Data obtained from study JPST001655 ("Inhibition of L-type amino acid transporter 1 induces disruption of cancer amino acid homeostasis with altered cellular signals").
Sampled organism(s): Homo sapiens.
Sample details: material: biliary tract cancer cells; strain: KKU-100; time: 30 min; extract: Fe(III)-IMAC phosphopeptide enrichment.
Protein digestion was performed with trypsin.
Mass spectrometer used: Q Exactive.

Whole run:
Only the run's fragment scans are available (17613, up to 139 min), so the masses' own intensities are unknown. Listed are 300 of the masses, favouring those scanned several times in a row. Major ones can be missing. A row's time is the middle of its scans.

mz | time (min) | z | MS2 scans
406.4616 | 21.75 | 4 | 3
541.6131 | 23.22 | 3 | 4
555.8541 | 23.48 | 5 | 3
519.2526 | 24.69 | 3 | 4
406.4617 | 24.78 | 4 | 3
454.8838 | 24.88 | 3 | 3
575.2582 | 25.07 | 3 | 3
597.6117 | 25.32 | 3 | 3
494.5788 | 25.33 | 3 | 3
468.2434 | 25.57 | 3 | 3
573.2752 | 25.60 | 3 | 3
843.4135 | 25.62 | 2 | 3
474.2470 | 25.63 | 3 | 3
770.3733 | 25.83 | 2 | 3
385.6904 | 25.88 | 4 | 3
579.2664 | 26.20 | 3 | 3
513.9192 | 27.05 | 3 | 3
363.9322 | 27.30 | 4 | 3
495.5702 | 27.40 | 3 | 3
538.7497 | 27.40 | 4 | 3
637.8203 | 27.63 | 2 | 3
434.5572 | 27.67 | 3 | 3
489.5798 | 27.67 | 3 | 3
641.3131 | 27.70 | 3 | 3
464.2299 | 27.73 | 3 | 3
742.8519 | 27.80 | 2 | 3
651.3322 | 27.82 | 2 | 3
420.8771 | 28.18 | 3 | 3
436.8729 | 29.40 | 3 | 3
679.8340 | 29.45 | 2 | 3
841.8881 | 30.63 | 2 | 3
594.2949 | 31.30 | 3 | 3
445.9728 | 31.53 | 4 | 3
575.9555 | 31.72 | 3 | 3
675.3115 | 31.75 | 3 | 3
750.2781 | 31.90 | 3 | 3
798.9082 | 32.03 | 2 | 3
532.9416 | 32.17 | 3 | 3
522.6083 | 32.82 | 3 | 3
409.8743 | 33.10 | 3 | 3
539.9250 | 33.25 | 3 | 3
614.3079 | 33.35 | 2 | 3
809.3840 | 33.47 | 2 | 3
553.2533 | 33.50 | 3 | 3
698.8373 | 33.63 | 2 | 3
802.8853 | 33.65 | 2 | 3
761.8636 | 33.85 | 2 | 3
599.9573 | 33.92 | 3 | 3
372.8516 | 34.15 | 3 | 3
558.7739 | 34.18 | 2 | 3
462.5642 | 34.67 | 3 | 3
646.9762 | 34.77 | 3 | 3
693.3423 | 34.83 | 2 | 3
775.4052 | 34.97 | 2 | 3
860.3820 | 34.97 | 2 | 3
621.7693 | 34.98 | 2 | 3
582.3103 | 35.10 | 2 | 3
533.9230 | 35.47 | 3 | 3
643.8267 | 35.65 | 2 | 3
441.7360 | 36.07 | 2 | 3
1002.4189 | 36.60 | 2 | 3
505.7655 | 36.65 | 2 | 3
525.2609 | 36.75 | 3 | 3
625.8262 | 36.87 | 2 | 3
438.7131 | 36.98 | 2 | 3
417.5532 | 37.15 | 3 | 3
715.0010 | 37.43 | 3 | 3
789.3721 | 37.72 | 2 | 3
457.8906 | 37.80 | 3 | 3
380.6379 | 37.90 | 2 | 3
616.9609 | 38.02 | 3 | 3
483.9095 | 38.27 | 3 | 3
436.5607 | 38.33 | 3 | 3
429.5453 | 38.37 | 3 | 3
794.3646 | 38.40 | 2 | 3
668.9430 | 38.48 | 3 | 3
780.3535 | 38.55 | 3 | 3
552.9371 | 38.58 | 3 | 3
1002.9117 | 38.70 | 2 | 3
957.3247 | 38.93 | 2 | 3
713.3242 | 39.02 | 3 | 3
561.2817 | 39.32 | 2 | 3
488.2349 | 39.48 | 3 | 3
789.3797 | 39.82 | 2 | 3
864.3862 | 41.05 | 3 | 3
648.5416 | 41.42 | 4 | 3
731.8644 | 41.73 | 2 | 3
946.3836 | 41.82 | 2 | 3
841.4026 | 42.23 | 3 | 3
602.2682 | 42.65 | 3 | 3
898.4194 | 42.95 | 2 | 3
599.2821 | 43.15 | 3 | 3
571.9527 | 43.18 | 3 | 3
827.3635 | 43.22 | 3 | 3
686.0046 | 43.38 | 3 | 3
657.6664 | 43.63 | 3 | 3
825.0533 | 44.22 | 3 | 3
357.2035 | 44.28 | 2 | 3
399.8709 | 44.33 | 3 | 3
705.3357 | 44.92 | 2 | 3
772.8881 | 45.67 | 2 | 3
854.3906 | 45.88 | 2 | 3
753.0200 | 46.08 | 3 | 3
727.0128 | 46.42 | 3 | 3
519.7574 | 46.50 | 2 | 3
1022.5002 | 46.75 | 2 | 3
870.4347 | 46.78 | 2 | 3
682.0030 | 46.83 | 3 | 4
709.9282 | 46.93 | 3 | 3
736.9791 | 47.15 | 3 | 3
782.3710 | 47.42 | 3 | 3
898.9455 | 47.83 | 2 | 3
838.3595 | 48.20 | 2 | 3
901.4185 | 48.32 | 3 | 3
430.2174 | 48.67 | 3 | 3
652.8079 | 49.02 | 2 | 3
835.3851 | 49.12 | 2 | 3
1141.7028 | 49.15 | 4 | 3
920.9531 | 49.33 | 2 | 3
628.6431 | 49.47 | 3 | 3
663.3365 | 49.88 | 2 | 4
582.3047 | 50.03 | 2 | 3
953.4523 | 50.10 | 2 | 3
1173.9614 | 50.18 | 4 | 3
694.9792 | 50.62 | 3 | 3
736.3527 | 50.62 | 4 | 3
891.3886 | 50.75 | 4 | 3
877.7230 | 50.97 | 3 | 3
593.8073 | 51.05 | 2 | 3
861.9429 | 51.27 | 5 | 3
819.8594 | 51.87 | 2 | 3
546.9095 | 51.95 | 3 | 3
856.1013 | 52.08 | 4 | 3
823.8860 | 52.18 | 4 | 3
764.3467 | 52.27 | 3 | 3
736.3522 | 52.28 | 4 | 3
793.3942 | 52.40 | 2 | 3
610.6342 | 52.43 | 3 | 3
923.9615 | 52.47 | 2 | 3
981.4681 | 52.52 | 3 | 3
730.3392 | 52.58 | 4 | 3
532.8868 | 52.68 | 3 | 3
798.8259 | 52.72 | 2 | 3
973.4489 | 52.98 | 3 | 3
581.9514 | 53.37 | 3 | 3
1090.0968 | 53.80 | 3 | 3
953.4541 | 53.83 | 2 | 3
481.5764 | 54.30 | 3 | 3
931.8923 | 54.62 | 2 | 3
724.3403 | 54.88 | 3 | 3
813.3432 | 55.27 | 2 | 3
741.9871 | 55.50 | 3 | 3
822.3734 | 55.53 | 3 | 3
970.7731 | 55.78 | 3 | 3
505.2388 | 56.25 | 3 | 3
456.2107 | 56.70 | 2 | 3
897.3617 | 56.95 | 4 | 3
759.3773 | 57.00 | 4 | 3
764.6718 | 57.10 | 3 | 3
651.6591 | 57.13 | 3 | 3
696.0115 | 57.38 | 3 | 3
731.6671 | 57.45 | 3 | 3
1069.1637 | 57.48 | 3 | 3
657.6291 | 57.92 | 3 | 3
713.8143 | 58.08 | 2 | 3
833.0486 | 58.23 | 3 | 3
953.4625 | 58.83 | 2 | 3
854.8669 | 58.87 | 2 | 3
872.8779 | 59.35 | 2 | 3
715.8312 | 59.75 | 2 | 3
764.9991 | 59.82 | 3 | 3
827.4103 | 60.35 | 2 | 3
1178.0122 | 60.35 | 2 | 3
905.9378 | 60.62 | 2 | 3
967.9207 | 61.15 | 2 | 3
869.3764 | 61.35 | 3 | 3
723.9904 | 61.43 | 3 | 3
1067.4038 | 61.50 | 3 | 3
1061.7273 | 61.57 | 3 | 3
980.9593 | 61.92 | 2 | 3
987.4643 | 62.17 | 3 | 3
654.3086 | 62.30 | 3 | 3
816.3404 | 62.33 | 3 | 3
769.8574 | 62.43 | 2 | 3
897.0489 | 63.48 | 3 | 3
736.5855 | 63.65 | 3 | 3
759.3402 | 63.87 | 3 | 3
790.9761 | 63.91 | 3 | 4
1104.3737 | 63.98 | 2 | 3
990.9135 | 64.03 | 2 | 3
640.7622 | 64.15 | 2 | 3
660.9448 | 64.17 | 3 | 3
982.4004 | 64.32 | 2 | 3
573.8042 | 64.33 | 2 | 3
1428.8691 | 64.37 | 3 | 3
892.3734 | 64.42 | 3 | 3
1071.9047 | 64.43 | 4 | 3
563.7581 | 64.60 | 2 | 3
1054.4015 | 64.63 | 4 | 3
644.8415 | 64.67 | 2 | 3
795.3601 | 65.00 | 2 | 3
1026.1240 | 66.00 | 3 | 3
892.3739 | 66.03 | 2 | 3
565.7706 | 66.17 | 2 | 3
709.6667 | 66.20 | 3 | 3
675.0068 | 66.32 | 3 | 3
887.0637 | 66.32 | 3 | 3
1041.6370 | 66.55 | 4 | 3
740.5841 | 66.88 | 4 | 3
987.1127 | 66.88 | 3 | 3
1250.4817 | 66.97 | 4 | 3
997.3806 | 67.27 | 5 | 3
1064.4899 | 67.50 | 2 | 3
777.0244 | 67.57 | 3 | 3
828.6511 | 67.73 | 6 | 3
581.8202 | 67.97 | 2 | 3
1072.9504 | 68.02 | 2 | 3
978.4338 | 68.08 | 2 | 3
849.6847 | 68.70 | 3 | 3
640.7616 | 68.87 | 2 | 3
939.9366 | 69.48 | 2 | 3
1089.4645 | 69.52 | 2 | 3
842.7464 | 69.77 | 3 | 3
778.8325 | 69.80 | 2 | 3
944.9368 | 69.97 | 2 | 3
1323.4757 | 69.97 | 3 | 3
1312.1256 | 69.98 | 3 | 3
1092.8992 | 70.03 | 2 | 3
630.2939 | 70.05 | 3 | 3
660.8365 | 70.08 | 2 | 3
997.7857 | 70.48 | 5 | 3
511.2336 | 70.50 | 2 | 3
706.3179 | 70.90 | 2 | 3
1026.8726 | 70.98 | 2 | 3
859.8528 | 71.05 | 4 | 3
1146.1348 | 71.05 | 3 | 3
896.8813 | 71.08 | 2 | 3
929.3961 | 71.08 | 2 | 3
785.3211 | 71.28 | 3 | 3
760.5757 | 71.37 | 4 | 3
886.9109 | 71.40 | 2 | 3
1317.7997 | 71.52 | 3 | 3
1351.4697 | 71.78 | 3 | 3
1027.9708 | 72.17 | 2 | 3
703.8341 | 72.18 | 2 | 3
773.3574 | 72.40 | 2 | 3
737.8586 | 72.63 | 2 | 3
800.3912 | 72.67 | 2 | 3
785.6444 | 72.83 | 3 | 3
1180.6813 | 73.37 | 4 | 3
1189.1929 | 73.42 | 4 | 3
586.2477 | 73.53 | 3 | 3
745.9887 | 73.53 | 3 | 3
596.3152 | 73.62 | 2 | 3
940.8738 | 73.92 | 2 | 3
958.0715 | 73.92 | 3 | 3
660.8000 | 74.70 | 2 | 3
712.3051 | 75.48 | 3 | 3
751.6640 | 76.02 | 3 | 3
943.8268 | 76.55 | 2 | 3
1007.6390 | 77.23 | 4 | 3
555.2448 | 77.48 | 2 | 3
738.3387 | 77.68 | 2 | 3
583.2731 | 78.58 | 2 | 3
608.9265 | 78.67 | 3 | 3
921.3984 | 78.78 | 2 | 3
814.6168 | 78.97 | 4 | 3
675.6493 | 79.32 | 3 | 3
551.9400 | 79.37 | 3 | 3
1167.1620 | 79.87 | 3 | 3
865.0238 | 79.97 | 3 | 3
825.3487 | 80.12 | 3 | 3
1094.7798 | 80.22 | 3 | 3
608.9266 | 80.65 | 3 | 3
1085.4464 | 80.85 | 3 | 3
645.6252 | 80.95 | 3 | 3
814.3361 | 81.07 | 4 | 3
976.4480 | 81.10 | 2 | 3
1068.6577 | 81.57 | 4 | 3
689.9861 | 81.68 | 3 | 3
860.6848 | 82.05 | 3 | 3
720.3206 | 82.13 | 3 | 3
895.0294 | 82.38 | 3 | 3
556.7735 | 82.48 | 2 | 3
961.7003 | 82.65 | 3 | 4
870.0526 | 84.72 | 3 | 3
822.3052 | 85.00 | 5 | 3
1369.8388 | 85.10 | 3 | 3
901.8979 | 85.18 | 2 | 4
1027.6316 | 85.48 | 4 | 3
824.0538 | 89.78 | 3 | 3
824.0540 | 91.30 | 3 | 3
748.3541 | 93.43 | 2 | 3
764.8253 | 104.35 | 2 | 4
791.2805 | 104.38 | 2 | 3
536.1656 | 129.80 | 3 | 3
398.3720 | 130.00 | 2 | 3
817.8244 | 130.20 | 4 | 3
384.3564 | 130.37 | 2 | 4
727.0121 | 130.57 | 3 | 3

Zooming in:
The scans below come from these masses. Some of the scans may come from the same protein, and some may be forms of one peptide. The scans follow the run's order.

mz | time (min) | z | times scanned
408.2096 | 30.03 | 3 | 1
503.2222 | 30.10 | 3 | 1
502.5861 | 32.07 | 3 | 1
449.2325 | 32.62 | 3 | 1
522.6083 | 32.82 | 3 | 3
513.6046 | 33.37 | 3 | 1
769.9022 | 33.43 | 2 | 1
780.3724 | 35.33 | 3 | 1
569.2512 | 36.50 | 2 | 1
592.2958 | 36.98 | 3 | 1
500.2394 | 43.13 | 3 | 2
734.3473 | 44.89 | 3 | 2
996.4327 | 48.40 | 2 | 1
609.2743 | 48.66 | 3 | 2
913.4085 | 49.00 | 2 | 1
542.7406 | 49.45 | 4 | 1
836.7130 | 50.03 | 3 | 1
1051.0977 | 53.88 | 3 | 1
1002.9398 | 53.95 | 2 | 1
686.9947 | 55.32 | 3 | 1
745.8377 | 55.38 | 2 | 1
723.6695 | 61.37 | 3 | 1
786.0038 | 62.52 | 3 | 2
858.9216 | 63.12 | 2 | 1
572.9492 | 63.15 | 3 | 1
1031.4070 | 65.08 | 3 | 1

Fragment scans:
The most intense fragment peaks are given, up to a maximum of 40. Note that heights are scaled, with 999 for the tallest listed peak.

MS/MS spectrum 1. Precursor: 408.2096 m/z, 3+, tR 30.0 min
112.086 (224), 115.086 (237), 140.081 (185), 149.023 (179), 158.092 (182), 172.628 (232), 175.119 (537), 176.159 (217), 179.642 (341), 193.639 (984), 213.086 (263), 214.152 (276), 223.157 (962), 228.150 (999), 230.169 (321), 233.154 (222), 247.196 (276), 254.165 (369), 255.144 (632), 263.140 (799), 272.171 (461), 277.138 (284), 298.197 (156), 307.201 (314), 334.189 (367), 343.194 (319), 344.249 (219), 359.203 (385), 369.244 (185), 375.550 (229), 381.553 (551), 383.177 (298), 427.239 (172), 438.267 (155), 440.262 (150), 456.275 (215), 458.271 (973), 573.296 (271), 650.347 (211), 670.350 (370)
Match: [TMT6plex]-RS[Phospho]PDVSPR
Match probability: 99%
Annotation: 175.119: y1; 272.171: y2; 359.203: y3; 458.271: y4; 573.296: y5; 670.350: y6; 193.639: b1²⁺; 277.138: b2²⁺; 383.177: b4²⁺; 158.092: y1-NH3; 255.144: y2-NH3; 440.262: y4-H2O; 228.150: b2-H3PO4²⁺; 334.189: b4-H3PO4²⁺; 427.239: b6-H3PO4²⁺; 375.550: precursor-H3PO4³⁺; 213.086: PD internal; 112.086: immonium R-NH3; 230.169: cleaved tag

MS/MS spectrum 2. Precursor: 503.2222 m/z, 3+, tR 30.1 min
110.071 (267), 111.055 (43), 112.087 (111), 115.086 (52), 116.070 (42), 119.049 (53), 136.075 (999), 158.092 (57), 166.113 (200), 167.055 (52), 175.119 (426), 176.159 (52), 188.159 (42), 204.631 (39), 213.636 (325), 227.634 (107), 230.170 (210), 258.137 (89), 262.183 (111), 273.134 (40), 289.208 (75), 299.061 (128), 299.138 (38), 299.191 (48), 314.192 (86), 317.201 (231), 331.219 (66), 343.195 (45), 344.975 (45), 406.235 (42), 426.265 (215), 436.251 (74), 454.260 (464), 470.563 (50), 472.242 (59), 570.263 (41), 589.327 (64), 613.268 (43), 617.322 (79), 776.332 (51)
Match: [TMT6plex]-SHYYDS[Phospho]DRR
Match probability: 95%
Annotation: 175.119: y1; 331.219: y2; 166.113: y2²⁺; 317.201: b1; 454.260: b2; 227.634: b2²⁺; 617.322: b3; 158.092: y1-NH3; 314.192: y2-NH3; 258.137: y4-H3PO4²⁺; 436.251: b2-H2O; 289.208: a1; 426.265: a2; 589.327: a3; 470.563: precursor-H3PO4³⁺; 110.071: immonium H; 112.087: immonium R-NH3; 136.075: immonium Y; 230.170: cleaved tag

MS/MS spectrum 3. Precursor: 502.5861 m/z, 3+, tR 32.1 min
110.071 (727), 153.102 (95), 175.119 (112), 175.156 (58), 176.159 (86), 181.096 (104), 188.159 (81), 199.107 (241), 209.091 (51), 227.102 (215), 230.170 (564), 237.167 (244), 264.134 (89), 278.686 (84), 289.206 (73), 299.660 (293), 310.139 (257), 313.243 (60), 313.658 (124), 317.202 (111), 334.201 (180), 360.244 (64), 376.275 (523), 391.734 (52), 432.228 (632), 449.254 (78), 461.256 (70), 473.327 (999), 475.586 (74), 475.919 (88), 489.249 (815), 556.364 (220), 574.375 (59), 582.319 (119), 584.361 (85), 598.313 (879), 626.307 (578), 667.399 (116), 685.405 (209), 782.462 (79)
Match: [TMT6plex]-SDGHPET[Phospho]PK[TMT6plex]
Match probability: 99%
Annotation: 376.275: y1; 473.327: y2; 237.167: y2²⁺; 317.202: b1; 432.228: b2; 489.249: b3; 626.307: b4; 313.658: b4²⁺; 556.364: y3-H3PO4; 278.686: y3-H3PO4²⁺; 685.405: y4-H3PO4; 782.462: y5-H3PO4; 391.734: y5-H3PO4²⁺; 289.206: a1; 461.256: a3; 598.313: a4; 199.107: PE-CO internal; 209.091: PE-H2O internal; 227.102: PE internal; 110.071: immonium H; 230.170: cleaved tag

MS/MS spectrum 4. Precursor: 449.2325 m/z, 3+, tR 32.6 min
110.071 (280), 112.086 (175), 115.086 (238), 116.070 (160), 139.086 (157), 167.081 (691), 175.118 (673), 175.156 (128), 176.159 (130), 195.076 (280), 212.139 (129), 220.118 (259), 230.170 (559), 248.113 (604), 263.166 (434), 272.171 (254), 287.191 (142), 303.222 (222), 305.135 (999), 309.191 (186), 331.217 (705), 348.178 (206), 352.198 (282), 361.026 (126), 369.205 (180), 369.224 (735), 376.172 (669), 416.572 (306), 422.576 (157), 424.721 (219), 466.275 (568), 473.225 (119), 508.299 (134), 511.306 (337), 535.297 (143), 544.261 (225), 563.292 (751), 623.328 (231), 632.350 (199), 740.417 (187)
Match: [TMT6plex]-TPT[Phospho]PDRPPR
Match probability: 95%
Annotation: 175.118: y1; 272.171: y2; 369.224: y3; 263.166: y4²⁺; 369.205: y6²⁺; 331.217: b1; 352.198: y3-NH3; 508.299: y4-NH3; 623.328: y5-NH3; 511.306: b3-H3PO4; 303.222: a1; 416.572: precursor-H3PO4³⁺; 563.292: PDRPP internal; 112.086: immonium R-NH3; 230.170: cleaved tag

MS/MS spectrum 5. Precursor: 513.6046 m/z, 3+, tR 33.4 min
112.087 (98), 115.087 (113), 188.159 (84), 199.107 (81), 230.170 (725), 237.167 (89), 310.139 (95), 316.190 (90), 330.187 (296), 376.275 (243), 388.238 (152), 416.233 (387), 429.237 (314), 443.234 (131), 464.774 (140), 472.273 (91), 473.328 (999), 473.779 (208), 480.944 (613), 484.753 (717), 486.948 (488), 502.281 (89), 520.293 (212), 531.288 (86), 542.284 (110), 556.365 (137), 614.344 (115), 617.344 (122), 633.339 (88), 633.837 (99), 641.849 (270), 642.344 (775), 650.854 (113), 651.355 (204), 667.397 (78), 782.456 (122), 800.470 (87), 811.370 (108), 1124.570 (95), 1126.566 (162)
Match: [TMT6plex]-GESRPET[Phospho]PK[TMT6plex]
Match probability: 99%
Annotation: 376.275: y1; 473.328: y2; 237.167: y2²⁺; 416.233: b2; 330.187: b4²⁺; 443.234: b6²⁺; 556.365: y3-H3PO4; 782.456: y5-H3PO4; 642.344: b4-NH3; 484.753: b7-H3PO4²⁺; 388.238: a2; 480.944: precursor-H3PO4³⁺; 112.087: immonium R-NH3; 230.170: cleaved tag

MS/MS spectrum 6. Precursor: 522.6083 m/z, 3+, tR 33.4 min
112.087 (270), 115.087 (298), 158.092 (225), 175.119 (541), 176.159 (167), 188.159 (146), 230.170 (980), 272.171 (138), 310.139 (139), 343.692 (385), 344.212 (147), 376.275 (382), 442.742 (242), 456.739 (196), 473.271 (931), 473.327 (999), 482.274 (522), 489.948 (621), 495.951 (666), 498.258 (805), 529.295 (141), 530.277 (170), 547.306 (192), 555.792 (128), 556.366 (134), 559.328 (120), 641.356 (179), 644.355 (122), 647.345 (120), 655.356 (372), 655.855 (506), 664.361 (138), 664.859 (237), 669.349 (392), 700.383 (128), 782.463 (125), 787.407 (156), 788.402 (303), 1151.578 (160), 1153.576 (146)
Match: [TMT6plex]-NEGRPET[Phospho]PK[TMT6plex]
Match probability: 99%
Annotation: 376.275: y1; 473.327: y2; 344.212: b1; 530.277: b3; 343.692: b4²⁺; 456.739: b6²⁺; 556.366: y3-H3PO4; 782.463: y5-H3PO4; 669.349: b4-NH3; 498.258: b7-H3PO4²⁺; 489.948: precursor-H3PO4³⁺; 112.087: immonium R-NH3; 230.170: cleaved tag

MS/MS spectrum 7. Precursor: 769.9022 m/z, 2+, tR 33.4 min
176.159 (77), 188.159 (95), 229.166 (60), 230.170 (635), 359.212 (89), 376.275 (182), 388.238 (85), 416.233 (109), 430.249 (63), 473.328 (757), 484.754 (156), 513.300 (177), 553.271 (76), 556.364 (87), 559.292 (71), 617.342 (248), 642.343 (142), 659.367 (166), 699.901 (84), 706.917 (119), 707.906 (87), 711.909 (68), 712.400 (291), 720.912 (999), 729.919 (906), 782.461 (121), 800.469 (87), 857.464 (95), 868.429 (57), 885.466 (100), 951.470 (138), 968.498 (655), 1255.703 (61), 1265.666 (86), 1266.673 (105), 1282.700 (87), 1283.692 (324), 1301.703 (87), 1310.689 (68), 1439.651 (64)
The same neutral mass as scan 5, in a different charge state and at about the same time. The peaks in common include scan 5's b2, y1 and y2.
Match: [TMT6plex]-GESRPET[Phospho]PK[TMT6plex]
Match probability: 99%
Annotation: 376.275: y1; 473.328: y2; 416.233: b2; 659.367: b4; 885.466: b6; 556.364: y3-H3PO4; 782.461: y5-H3PO4; 513.300: y7-H3PO4²⁺; 642.343: b4-NH3; 868.429: b6-NH3; 968.498: b7-H3PO4; 484.754: b7-H3PO4²⁺; 388.238: a2; 857.464: a6; 720.912: precursor-H3PO4²⁺; 230.170: cleaved tag

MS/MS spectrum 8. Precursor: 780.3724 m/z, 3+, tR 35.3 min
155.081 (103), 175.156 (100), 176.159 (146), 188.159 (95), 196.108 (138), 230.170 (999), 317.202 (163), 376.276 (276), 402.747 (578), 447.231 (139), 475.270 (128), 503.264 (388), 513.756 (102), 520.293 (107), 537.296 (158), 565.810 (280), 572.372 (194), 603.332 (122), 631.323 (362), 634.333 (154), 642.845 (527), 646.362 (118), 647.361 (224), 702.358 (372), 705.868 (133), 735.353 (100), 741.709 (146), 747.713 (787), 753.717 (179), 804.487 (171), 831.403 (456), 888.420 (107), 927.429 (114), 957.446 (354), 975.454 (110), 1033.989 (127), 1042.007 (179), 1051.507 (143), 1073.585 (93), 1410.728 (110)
Match: [TMT6plex]-SGEQAEGS[Phospho]PGGPGDSQGRK[TMT6plex]
Match probability: 99%
Annotation: 376.276: y1; 804.487: y5; 402.747: y5²⁺; 1073.585: y8; 537.296: y8²⁺; 565.810: y9²⁺; 642.845: y11²⁺; 317.202: b1; 503.264: b3; 631.323: b4; 702.358: b5; 831.403: b6; 888.420: b7; 572.372: y3-NH3; 634.333: y11-NH3²⁺; 1410.728: y13-H3PO4; 705.868: y13-H3PO4²⁺; 957.446: b8-H3PO4; 475.270: a3; 603.332: a4; 747.713: precursor-H3PO4³⁺; 155.081: PG internal; 230.170: cleaved tag

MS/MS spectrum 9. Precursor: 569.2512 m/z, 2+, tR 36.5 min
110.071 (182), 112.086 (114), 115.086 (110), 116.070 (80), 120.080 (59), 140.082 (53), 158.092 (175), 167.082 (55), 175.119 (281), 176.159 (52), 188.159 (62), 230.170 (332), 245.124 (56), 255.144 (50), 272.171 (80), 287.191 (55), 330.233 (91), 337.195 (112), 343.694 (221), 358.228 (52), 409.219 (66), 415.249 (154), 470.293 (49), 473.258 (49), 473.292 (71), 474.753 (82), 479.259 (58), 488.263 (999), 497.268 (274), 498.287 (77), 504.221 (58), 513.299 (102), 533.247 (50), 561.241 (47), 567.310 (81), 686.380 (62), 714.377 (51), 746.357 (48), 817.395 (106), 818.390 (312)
Match: [TMT6plex]-GAGM[Oxidation]S[Phospho]FSR
Match probability: 98%
Annotation: 175.119: y1; 409.219: y3; 287.191: b1; 358.228: b2; 415.249: b3; 158.092: y1-NH3; 245.124: y2-NH3; 498.287: b4-CH4SO; 330.233: a2; 112.086: immonium R-NH3; 120.080: immonium F; 230.170: cleaved tag

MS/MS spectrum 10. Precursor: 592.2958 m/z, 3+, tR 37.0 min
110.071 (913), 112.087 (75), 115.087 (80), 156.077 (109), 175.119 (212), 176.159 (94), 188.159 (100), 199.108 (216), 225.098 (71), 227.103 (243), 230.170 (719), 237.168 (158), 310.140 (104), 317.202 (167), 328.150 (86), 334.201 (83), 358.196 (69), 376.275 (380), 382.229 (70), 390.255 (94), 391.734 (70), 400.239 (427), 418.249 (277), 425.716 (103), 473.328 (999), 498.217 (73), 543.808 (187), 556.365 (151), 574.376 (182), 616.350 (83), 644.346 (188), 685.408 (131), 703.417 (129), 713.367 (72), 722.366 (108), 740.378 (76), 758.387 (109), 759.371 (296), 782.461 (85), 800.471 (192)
Match: [TMT6plex]-STPENHPET[Phospho]PK[TMT6plex]
Match probability: 60%
Could also be: [TMT6plex]-ST[Phospho]PENHPETPK[TMT6plex] (confidence 40%)
Annotation, assuming the first: 376.275: y1; 473.328: y2; 237.168: y2²⁺; 317.202: b1; 418.249: b2; 644.346: b4; 758.387: b5; 556.365: y3-H3PO4; 685.408: y4-H3PO4; 782.461: y5-H3PO4; 391.734: y5-H3PO4²⁺; 400.239: b2-H2O; 740.378: b5-H2O; 390.255: a2; 616.350: a4; 199.108: TP internal; 227.103: PE internal; 310.140: TPE-H2O internal; 328.150: TPE internal; 110.071: immonium H; 230.170: cleaved tag

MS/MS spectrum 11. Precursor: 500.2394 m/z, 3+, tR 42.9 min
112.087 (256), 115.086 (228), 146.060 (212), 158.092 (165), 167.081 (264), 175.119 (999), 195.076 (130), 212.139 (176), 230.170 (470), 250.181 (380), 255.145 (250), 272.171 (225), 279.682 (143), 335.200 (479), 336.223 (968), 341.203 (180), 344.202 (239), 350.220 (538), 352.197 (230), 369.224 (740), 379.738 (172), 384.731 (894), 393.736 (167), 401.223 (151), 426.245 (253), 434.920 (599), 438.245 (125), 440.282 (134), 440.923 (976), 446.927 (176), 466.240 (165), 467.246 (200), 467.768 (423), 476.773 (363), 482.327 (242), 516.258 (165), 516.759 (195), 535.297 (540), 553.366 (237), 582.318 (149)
Match: [TMT6plex]-LRAES[Phospho]PS[Phospho]PPR
Match probability: 99%
Annotation: 175.119: y1; 272.171: y2; 369.224: y3; 250.181: b2²⁺; 350.220: b4²⁺; 158.092: y1-NH3; 255.145: y2-NH3; 352.197: y3-NH3; 438.245: y4-H3PO4; 535.297: y5-H3PO4; 482.327: b2-NH3; 553.366: b3-NH3; 384.731: b5-H3PO4²⁺; 516.759: b7-H3PO4²⁺; 112.087: immonium R-NH3; 230.170: cleaved tag

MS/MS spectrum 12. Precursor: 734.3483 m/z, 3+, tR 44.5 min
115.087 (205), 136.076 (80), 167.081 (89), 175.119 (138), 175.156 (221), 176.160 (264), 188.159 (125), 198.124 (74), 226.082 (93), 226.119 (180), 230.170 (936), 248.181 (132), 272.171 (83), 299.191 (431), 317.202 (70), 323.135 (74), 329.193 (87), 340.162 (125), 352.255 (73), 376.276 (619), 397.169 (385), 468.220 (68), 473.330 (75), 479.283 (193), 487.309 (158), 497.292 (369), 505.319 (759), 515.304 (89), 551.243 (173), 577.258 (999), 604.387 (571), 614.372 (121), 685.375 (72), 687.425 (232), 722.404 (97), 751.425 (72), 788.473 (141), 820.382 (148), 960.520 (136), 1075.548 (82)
Match: [TMT6plex]-S[Phospho]PTPQNQDGDTM[Oxidation]VEK[TMT6plex]
Match probability: 95%
Could also be: [TMT6plex]-SPT[Phospho]PQNQDGDTM[Oxidation]VEK[TMT6plex] (confidence 5%)
Annotation, assuming the first: 376.276: y1; 505.319: y2; 604.387: y3; 751.425: y4; 397.169: b1; 820.382: b5; 487.309: y2-H2O; 687.425: y4-CH4SO; 788.473: y5-CH4SO; 960.520: y7-CH4SO; 1075.548: y8-CH4SO; 497.292: b3-H3PO4; 577.258: b3-H2O; 722.404: b5-H3PO4; 198.124: PQ-CO internal; 226.119: PQ internal; 340.162: PQN internal; 468.220: PQNQ internal; 230.170: cleaved tag

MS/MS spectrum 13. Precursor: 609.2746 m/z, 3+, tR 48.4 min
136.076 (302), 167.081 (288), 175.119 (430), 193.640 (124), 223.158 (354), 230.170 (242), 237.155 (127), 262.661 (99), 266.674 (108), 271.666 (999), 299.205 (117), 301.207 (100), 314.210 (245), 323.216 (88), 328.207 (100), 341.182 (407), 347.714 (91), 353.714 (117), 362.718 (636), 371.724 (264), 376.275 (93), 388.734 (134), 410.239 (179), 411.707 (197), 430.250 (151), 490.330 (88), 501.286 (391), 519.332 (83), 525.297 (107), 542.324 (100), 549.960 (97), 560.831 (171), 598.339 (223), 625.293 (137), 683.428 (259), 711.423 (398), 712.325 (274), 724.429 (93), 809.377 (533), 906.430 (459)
Match: [TMT6plex]-RSS[Phospho]LS[Phospho]PPSSAYER
Match probability: 90%
Could also be: [TMT6plex]-RS[Phospho]SLS[Phospho]PPSSAYER (confidence 5%)
Annotation, assuming the first: 175.119: y1; 625.293: y5; 712.325: y6; 809.377: y7; 906.430: y8; 193.640: b1²⁺; 237.155: b2²⁺; 542.324: b3-H3PO4; 271.666: b3-H3PO4²⁺; 328.207: b4-H3PO4²⁺; 411.707: b5-H3PO4²⁺; 136.076: immonium Y; 230.170: cleaved tag

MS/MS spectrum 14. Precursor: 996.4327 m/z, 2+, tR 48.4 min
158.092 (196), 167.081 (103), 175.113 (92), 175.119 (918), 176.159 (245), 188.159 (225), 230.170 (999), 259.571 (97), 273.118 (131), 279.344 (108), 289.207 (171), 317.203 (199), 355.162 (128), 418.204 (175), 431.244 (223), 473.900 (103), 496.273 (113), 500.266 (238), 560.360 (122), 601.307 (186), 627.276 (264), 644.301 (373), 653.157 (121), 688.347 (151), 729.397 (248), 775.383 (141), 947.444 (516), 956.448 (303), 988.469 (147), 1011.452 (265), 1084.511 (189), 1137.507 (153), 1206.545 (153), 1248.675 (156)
Match: [TMT6plex]-SNS[Phospho]TSSMSSGLPEQDR
Match probability: 65%
Could also be: [TMT6plex]-SNSTS[Phospho]SMSSGLPEQDR (confidence 20%); [TMT6plex]-SNST[Phospho]SSMSSGLPEQDR (confidence 10%)
Annotation, assuming the first: 175.119: y1; 418.204: y3; 644.301: y5; 988.469: y9; 1206.545: y11; 317.203: b1; 431.244: b2; 158.092: y1-NH3; 273.118: y2-NH3; 627.276: y5-NH3; 500.266: b3-H3PO4; 688.347: b5-H3PO4; 775.383: b6-H3PO4; 1137.507: b10-H3PO4; 289.207: a1; 947.444: precursor-H3PO4²⁺; 355.162: PEQ internal; 230.170: cleaved tag

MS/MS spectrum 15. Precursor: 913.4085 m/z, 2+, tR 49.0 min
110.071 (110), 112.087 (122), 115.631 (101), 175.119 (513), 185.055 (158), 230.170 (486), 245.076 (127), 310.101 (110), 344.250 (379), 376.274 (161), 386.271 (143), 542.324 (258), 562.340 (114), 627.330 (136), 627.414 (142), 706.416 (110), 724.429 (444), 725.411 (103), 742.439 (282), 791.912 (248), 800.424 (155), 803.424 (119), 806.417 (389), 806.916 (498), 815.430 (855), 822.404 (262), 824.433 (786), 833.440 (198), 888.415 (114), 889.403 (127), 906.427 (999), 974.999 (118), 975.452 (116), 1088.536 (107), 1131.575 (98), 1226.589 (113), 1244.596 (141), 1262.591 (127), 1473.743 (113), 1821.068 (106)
Match: [TMT6plex]-RSS[Phospho]LS[Phospho]PPSSAYER
Match probability: 65%
Could also be: [TMT6plex]-RS[Phospho]SLS[Phospho]PPSSAYER (confidence 20%)
Annotation, assuming the first: 175.119: y1; 906.427: y8; 386.271: b1; 888.415: y8-H2O; 889.403: y8-NH3; 975.452: y9-H3PO4; 1088.536: y10-H3PO4; 542.324: b3-H3PO4; 822.404: b5-H3PO4; 112.087: immonium R-NH3; 230.170: cleaved tag

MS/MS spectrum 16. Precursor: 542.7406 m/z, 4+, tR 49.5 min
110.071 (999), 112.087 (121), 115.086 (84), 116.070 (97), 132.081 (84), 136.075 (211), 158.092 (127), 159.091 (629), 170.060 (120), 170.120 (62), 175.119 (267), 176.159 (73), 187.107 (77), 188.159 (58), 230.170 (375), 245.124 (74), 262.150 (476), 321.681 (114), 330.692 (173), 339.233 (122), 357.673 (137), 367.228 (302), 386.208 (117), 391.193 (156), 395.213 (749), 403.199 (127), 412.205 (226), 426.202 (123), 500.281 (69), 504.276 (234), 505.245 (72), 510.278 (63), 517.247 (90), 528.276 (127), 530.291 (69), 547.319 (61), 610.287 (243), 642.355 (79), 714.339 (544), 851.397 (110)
Match: [TMT6plex]-HYS[Phospho]DHWEDERLESR
Match probability: 99%
Annotation: 175.119: y1; 262.150: y2; 391.193: y3; 504.276: y4; 330.692: y5²⁺; 395.213: y6²⁺; 517.247: y8²⁺; 610.287: y9²⁺; 367.228: b1; 530.291: b2; 158.092: y1-NH3; 245.124: y2-NH3; 386.208: y6-H2O²⁺; 714.339: b4-H3PO4; 357.673: b4-H3PO4²⁺; 851.397: b5-H3PO4; 426.202: b5-H3PO4²⁺; 339.233: a1; 528.276: ERLE internal; 110.071: immonium H; 112.087: immonium R-NH3; 136.075: immonium Y; 159.091: immonium W; 230.170: cleaved tag

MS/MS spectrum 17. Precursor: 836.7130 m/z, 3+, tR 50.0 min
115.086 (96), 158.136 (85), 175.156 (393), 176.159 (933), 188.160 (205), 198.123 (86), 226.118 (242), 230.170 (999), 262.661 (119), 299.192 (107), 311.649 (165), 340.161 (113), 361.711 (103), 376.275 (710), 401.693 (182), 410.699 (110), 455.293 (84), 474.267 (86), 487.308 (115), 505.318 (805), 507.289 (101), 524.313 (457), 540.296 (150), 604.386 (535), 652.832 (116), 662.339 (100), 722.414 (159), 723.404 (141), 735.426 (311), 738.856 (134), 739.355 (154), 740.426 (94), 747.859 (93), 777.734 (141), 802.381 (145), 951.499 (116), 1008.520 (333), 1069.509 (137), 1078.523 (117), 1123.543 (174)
Compared with scan 12, this peptide measures about 307.09 Da heavier. Shared peaks include that scan's y1, y2 and y3.
Match: [TMT6plex]-S[Phospho]RS[Phospho]PTPQNQDGDTMVEK[TMT6plex]
Match probability: 90%
Annotation: 376.275: y1; 505.318: y2; 604.386: y3; 735.426: y4; 951.499: y6; 1008.520: y7; 1123.543: y8; 487.308: y2-H2O; 455.293: b2-H3PO4; 311.649: b3-H3PO4²⁺; 410.699: b5-H3PO4²⁺; 340.161: PQN internal; 230.170: cleaved tag

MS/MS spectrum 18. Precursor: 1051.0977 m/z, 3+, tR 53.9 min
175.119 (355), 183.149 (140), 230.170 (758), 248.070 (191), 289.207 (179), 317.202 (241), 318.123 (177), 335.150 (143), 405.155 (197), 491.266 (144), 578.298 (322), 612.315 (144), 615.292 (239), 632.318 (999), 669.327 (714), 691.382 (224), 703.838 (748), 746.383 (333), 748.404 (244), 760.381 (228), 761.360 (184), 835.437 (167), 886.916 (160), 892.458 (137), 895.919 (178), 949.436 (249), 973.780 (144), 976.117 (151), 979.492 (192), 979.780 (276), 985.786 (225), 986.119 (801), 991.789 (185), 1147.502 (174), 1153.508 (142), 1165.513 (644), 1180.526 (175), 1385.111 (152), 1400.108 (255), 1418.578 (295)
Match: [TMT6plex]-SSSSLGSGSSRDS[Phospho]ISS[Phospho]DSETSEPLSC[Carbamidomethyl]R
Match probability: 45%
Could also be: [TMT6plex]-SSSSLGSGSSRDS[Phospho]IS[Phospho]SDSETSEPLSC[Carbamidomethyl]R (confidence 30%); [TMT6plex]-SSSSLGSGSSRDS[Phospho]ISSDS[Phospho]ETSEPLSC[Carbamidomethyl]R (confidence 10%)
Annotation, assuming the first: 175.119: y1; 335.150: y2; 632.318: y5; 761.360: y6; 949.436: y8; 1165.513: y10; 317.202: b1; 491.266: b3; 578.298: b4; 691.382: b5; 748.404: b6; 835.437: b7; 892.458: b8; 979.492: b9; 669.327: b12²⁺; 318.123: y2-NH3; 405.155: y3-NH3; 615.292: y5-NH3; 1147.502: y10-H2O; 703.838: b13-H3PO4²⁺; 760.381: b14-H3PO4²⁺; 289.207: a1; 248.070: SC[Carbamidomethyl] internal; 230.170: cleaved tag

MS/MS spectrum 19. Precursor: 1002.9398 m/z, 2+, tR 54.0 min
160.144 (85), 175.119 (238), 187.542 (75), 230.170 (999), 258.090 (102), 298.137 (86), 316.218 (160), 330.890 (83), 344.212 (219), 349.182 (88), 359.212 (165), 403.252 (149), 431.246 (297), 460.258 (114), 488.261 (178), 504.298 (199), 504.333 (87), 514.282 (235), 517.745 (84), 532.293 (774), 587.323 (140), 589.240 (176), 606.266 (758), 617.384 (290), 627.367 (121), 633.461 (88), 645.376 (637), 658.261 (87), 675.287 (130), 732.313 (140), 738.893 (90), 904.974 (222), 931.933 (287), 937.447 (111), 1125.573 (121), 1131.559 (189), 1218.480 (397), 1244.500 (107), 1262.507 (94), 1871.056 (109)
Match: [TMT6plex]-NSTLPMEETS[Phospho]PC[Carbamidomethyl]SSR
Match probability: 90%
Annotation: 175.119: y1; 349.182: y3; 606.266: y5; 344.212: b1; 431.246: b2; 532.293: b3; 645.376: b4; 1131.559: b8; 589.240: y5-NH3; 675.287: y6-H3PO4; 1262.507: y11-H3PO4; 514.282: b3-H2O; 627.367: b4-H2O; 316.218: a1; 403.252: a2; 504.298: a3; 617.384: a4; 258.090: PC[Carbamidomethyl] internal; 230.170: cleaved tag

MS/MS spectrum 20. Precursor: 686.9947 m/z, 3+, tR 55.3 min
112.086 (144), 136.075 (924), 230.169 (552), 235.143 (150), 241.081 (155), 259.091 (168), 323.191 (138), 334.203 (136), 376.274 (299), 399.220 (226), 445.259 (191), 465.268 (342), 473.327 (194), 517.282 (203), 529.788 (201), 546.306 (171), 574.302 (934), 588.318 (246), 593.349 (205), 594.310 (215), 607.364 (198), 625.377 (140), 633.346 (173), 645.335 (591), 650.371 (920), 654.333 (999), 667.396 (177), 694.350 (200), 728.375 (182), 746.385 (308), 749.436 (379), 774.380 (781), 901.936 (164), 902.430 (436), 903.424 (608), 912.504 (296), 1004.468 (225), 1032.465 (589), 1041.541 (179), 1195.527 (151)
Match: [TMT6plex]-GTGEAEEEYVGPRLS[Phospho]R
Match probability: 99%
Annotation: 445.259: b3; 574.302: b4; 645.335: b5; 774.380: b6; 903.424: b7; 1032.465: b8; 1195.527: b9; 667.396: y6-H3PO4; 334.203: y6-H3PO4²⁺; 465.268: y8-H3PO4²⁺; 529.788: y9-H3PO4²⁺; 594.310: y10-H3PO4²⁺; 694.350: y12-H3PO4²⁺; 546.306: a4; 746.385: a6; 1004.468: a8; 654.333: precursor-H3PO4³⁺; 241.081: EE-H2O internal; 259.091: EE internal; 112.086: immonium R-NH3; 136.075: immonium Y; 230.169: cleaved tag

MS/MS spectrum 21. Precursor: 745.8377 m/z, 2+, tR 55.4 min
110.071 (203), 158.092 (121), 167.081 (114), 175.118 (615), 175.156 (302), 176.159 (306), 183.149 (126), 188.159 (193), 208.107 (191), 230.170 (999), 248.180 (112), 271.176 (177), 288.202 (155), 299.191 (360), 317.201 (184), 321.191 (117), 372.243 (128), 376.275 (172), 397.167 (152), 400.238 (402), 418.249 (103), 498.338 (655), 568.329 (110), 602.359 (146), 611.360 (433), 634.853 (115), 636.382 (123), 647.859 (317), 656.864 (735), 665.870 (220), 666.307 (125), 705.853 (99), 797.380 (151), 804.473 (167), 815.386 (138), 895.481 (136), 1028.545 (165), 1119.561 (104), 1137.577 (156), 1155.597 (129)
Match: [TMT6plex]-ST[Phospho]PAC[Carbamidomethyl]S[Phospho]PILR
Match probability: 50%
Could also be: [TMT6plex]-S[Phospho]TPAC[Carbamidomethyl]S[Phospho]PILR (confidence 45%)
Annotation, assuming the first: 175.118: y1; 288.202: y2; 498.338: y4; 317.201: b1; 666.307: b4; 158.092: y1-NH3; 271.176: y2-NH3; 895.481: y8-H3PO4; 400.238: b2-H3PO4; 568.329: b4-H3PO4; 230.170: cleaved tag

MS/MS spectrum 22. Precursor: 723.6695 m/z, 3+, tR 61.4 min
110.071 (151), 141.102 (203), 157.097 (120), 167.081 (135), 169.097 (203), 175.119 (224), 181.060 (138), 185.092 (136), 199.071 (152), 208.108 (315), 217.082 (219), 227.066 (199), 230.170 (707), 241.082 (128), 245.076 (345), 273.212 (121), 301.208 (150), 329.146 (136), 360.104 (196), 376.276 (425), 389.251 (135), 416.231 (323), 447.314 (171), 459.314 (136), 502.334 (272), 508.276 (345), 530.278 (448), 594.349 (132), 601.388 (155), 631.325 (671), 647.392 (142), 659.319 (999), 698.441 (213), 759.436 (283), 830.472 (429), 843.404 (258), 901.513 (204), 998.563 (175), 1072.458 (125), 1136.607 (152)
Match: [TMT6plex]-ADNEPSC[Carbamidomethyl]S[Phospho]PAAQELLTR with an M+1 precursor
Match probability: 98%
Annotation: 175.119: y1; 389.251: y3; 502.334: y4; 759.436: y6; 830.472: y7; 901.513: y8; 998.563: y9; 301.208: b1; 416.231: b2; 530.278: b3; 659.319: b4; 843.404: b6; 1072.458: b8-H3PO4; 273.212: a1; 631.325: a4; 141.102: PA-CO internal; 157.097: PS-CO internal; 167.081: PS-H2O internal; 169.097: PA internal; 185.092: PS internal; 329.146: AQE internal; 230.170: cleaved tag

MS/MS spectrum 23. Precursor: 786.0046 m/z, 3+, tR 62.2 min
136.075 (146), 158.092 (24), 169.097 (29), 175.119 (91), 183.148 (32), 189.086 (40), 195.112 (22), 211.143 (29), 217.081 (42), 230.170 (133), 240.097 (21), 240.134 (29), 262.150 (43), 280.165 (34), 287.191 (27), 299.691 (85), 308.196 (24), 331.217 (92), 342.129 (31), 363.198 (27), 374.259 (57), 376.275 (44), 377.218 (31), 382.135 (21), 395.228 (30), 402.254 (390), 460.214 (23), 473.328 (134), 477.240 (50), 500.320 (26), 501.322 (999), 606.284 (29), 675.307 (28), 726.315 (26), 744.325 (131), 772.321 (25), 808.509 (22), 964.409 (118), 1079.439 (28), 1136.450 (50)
Match: [TMT6plex]-TAVPPLS[Phospho]EGDGYSS[Phospho]ENTSR
Match probability: 30%
Could also be: [TMT6plex]-TAVPPLSEGDGYS[Phospho]S[Phospho]ENTSR (confidence 25%); [TMT6plex]-TAVPPLSEGDGY[Phospho]SS[Phospho]ENTSR (confidence 20%); [TMT6plex]-TAVPPLS[Phospho]EGDGYS[Phospho]SENTSR (confidence 10%)
Annotation, assuming the first: 175.119: y1; 262.150: y2; 363.198: y3; 477.240: y4; 606.284: y5; 331.217: b1; 402.254: b2; 501.322: b3; 808.509: b6; 158.092: y1-NH3; 460.214: y4-NH3; 675.307: y6-H3PO4; 964.409: y18-H3PO4²⁺; 374.259: a2; 473.328: a3; 183.148: PL-CO internal; 189.086: TS internal; 195.112: PP internal; 211.143: PL internal; 308.196: PPL internal; 136.075: immonium Y; 230.170: cleaved tag

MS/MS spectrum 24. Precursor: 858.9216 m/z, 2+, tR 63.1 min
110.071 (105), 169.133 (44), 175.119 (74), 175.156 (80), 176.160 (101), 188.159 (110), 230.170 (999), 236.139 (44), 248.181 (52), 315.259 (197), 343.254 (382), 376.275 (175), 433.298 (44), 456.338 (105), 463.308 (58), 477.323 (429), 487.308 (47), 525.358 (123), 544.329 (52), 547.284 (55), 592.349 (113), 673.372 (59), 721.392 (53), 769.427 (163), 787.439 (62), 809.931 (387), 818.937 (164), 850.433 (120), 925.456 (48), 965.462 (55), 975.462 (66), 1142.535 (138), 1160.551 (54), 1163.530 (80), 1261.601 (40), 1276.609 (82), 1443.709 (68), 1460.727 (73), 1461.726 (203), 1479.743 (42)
Match: [TMT6plex]-LLS[Phospho]EDEEDTK[TMT6plex]
Match probability: 99%
Annotation: 376.275: y1; 477.323: y2; 592.349: y3; 721.392: y4; 850.433: y5; 965.462: y6; 343.254: b1; 456.338: b2; 1163.530: y8-H3PO4; 1276.609: y9-H3PO4; 525.358: b3-H3PO4; 769.427: b5-H3PO4; 1142.535: b8-H3PO4; 315.259: a1; 809.931: precursor-H3PO4²⁺; 230.170: cleaved tag

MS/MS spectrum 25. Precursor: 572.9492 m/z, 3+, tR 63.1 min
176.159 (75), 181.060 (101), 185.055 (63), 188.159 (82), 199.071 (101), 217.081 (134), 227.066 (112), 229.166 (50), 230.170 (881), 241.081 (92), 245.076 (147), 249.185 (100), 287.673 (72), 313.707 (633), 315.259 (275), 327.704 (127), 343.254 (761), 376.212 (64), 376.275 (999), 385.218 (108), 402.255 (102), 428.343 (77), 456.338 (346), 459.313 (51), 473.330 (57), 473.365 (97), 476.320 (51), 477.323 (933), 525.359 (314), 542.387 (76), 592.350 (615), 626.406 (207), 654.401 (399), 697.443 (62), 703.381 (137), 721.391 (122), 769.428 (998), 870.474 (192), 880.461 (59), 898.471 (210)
The same neutral mass as scan 24, in a different charge state and at about the same time. The peaks in common include scan 24's b1, b2, y1, y2, y3 and y4.
Match: [TMT6plex]-LLS[Phospho]EDEEDTK[TMT6plex]
Match probability: 99%
Annotation: 376.275: y1; 477.323: y2; 592.350: y3; 721.391: y4; 343.254: b1; 456.338: b2; 459.313: y2-H2O; 287.673: y3-H2O²⁺; 703.381: y4-H2O; 525.359: b3-H3PO4; 654.401: b4-H3PO4; 769.428: b5-H3PO4; 898.471: b6-H3PO4; 315.259: a1; 428.343: a2; 199.071: DT-H2O internal; 217.081: DT internal; 227.066: ED-H2O internal; 245.076: ED internal; 230.170: cleaved tag

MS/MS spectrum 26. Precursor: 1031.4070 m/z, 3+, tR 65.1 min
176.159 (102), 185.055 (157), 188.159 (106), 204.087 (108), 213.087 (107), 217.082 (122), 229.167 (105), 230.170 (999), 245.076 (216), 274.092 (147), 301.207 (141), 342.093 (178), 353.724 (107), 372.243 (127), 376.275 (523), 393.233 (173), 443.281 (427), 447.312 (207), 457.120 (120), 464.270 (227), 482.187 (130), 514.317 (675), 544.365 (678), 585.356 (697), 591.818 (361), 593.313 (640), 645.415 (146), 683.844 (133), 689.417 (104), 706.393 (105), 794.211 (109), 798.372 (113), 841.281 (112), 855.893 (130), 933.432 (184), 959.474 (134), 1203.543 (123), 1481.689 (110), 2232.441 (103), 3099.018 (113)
Match: [TMT6plex]-YAEIS[Phospho]S[Phospho]DEDNDS[Phospho]DEAFESSRK[TMT6plex]
Match probability: 90%
Annotation: 376.275: y1; 353.724: y4²⁺; 591.818: y8²⁺; 393.233: b1; 464.270: b2; 593.313: b3; 706.393: b4; 689.417: y4-NH3; 683.844: y10-H3PO4²⁺; 798.372: y12-H3PO4²⁺; 855.893: y13-H3PO4²⁺; 230.170: cleaved tag

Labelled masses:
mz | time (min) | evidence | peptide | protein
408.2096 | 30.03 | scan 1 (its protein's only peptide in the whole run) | [TMT6plex]-RS[Phospho]PDVSPR | SLC35F3 (rests on one peptide)
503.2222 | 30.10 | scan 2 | [TMT6plex]-SHYYDS[Phospho]DRR | SETD2
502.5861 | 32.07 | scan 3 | [TMT6plex]-SDGHPET[Phospho]PK[TMT6plex] | NIPBL
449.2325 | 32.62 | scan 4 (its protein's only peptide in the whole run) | [TMT6plex]-TPT[Phospho]PDRPPR | DDIT4 (rests on one peptide)
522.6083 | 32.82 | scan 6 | [TMT6plex]-NEGRPET[Phospho]PK[TMT6plex] | NIPBL
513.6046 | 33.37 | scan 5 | [TMT6plex]-GESRPET[Phospho]PK[TMT6plex] | NIPBL
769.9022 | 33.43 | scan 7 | [TMT6plex]-GESRPET[Phospho]PK[TMT6plex] | NIPBL
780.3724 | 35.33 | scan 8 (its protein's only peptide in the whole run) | [TMT6plex]-SGEQAEGS[Phospho]PGGPGDSQGRK[TMT6plex] | CDKN1A (rests on one peptide)
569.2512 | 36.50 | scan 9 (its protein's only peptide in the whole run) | [TMT6plex]-GAGM[Oxidation]S[Phospho]FSR | RNF123 (rests on one peptide)
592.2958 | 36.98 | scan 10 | [TMT6plex]-STPENHPET[Phospho]PK[TMT6plex] (site uncertain) | NIPBL
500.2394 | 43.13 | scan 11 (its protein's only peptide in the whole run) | [TMT6plex]-LRAES[Phospho]PS[Phospho]PPR | MNX1 (rests on one peptide)
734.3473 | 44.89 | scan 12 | [TMT6plex]-S[Phospho]PTPQNQDGDTM[Oxidation]VEK[TMT6plex] (site uncertain) | GRAMD1B
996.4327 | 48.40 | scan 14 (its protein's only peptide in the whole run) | [TMT6plex]-SNS[Phospho]TSSMSSGLPEQDR (site uncertain) | ABL2 (rests on one peptide)
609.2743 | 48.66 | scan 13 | [TMT6plex]-RSS[Phospho]LS[Phospho]PPSSAYER (site uncertain) | SETD2
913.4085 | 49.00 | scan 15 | [TMT6plex]-RSS[Phospho]LS[Phospho]PPSSAYER (site uncertain) | SETD2
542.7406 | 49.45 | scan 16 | [TMT6plex]-HYS[Phospho]DHWEDERLESR | SETD2
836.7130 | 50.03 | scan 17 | [TMT6plex]-S[Phospho]RS[Phospho]PTPQNQDGDTMVEK[TMT6plex] | GRAMD1B
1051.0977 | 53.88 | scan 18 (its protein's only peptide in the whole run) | [TMT6plex]-SSSSLGSGSSRDS[Phospho]ISS[Phospho]DSETSEPLSC[Carbamidomethyl]R (site uncertain) | KDM4A (rests on one peptide)
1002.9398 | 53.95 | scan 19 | [TMT6plex]-NSTLPMEETS[Phospho]PC[Carbamidomethyl]SSR | SETD2
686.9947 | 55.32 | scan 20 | [TMT6plex]-GTGEAEEEYVGPRLS[Phospho]R | BYSL
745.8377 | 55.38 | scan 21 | [TMT6plex]-ST[Phospho]PAC[Carbamidomethyl]S[Phospho]PILR (site uncertain) | GRAMD1B
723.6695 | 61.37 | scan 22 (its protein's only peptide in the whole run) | [TMT6plex]-ADNEPSC[Carbamidomethyl]S[Phospho]PAAQELLTR with an M+1 precursor | TANC1 (rests on one peptide)
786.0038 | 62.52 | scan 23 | [TMT6plex]-TAVPPLS[Phospho]EGDGYSS[Phospho]ENTSR (only a guess) | SETD2, if the peptide is right
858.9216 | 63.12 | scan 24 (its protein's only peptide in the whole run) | [TMT6plex]-LLS[Phospho]EDEEDTK[TMT6plex] | EIF3CL (or a close relative) (rests on one peptide)
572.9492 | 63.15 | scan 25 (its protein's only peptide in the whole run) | [TMT6plex]-LLS[Phospho]EDEEDTK[TMT6plex] | EIF3CL (or a close relative) (rests on one peptide)
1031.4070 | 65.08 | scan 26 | [TMT6plex]-YAEIS[Phospho]S[Phospho]DEDNDS[Phospho]DEAFESSRK[TMT6plex] | NIPBL

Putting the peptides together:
- Scans 2, 13, 15, 16 and 19: 4 peptides of Histone-lysine N-methyltransferase SETD2 (SETD2, Q9BYW2). These scans cover residues 425-433, 1075-1089, 1096-1109 and 2078-2090 of its 2564 residues. Scan 23 may belong here too.
- Scans 3, 5, 6, 7, 10 and 26: 5 peptides of Nipped-B-like protein (NIPBL, Q6KC79). These scans cover residues 591-601, 707-715, 718-726, 751-759 and 1085-1105 of its 2804 residues.
- Scans 12, 17 and 21: 3 peptides of Protein Aster-B (GRAMD1B, Q3KR37). These scans cover residues 16-25 and 28-44 of its 738 residues.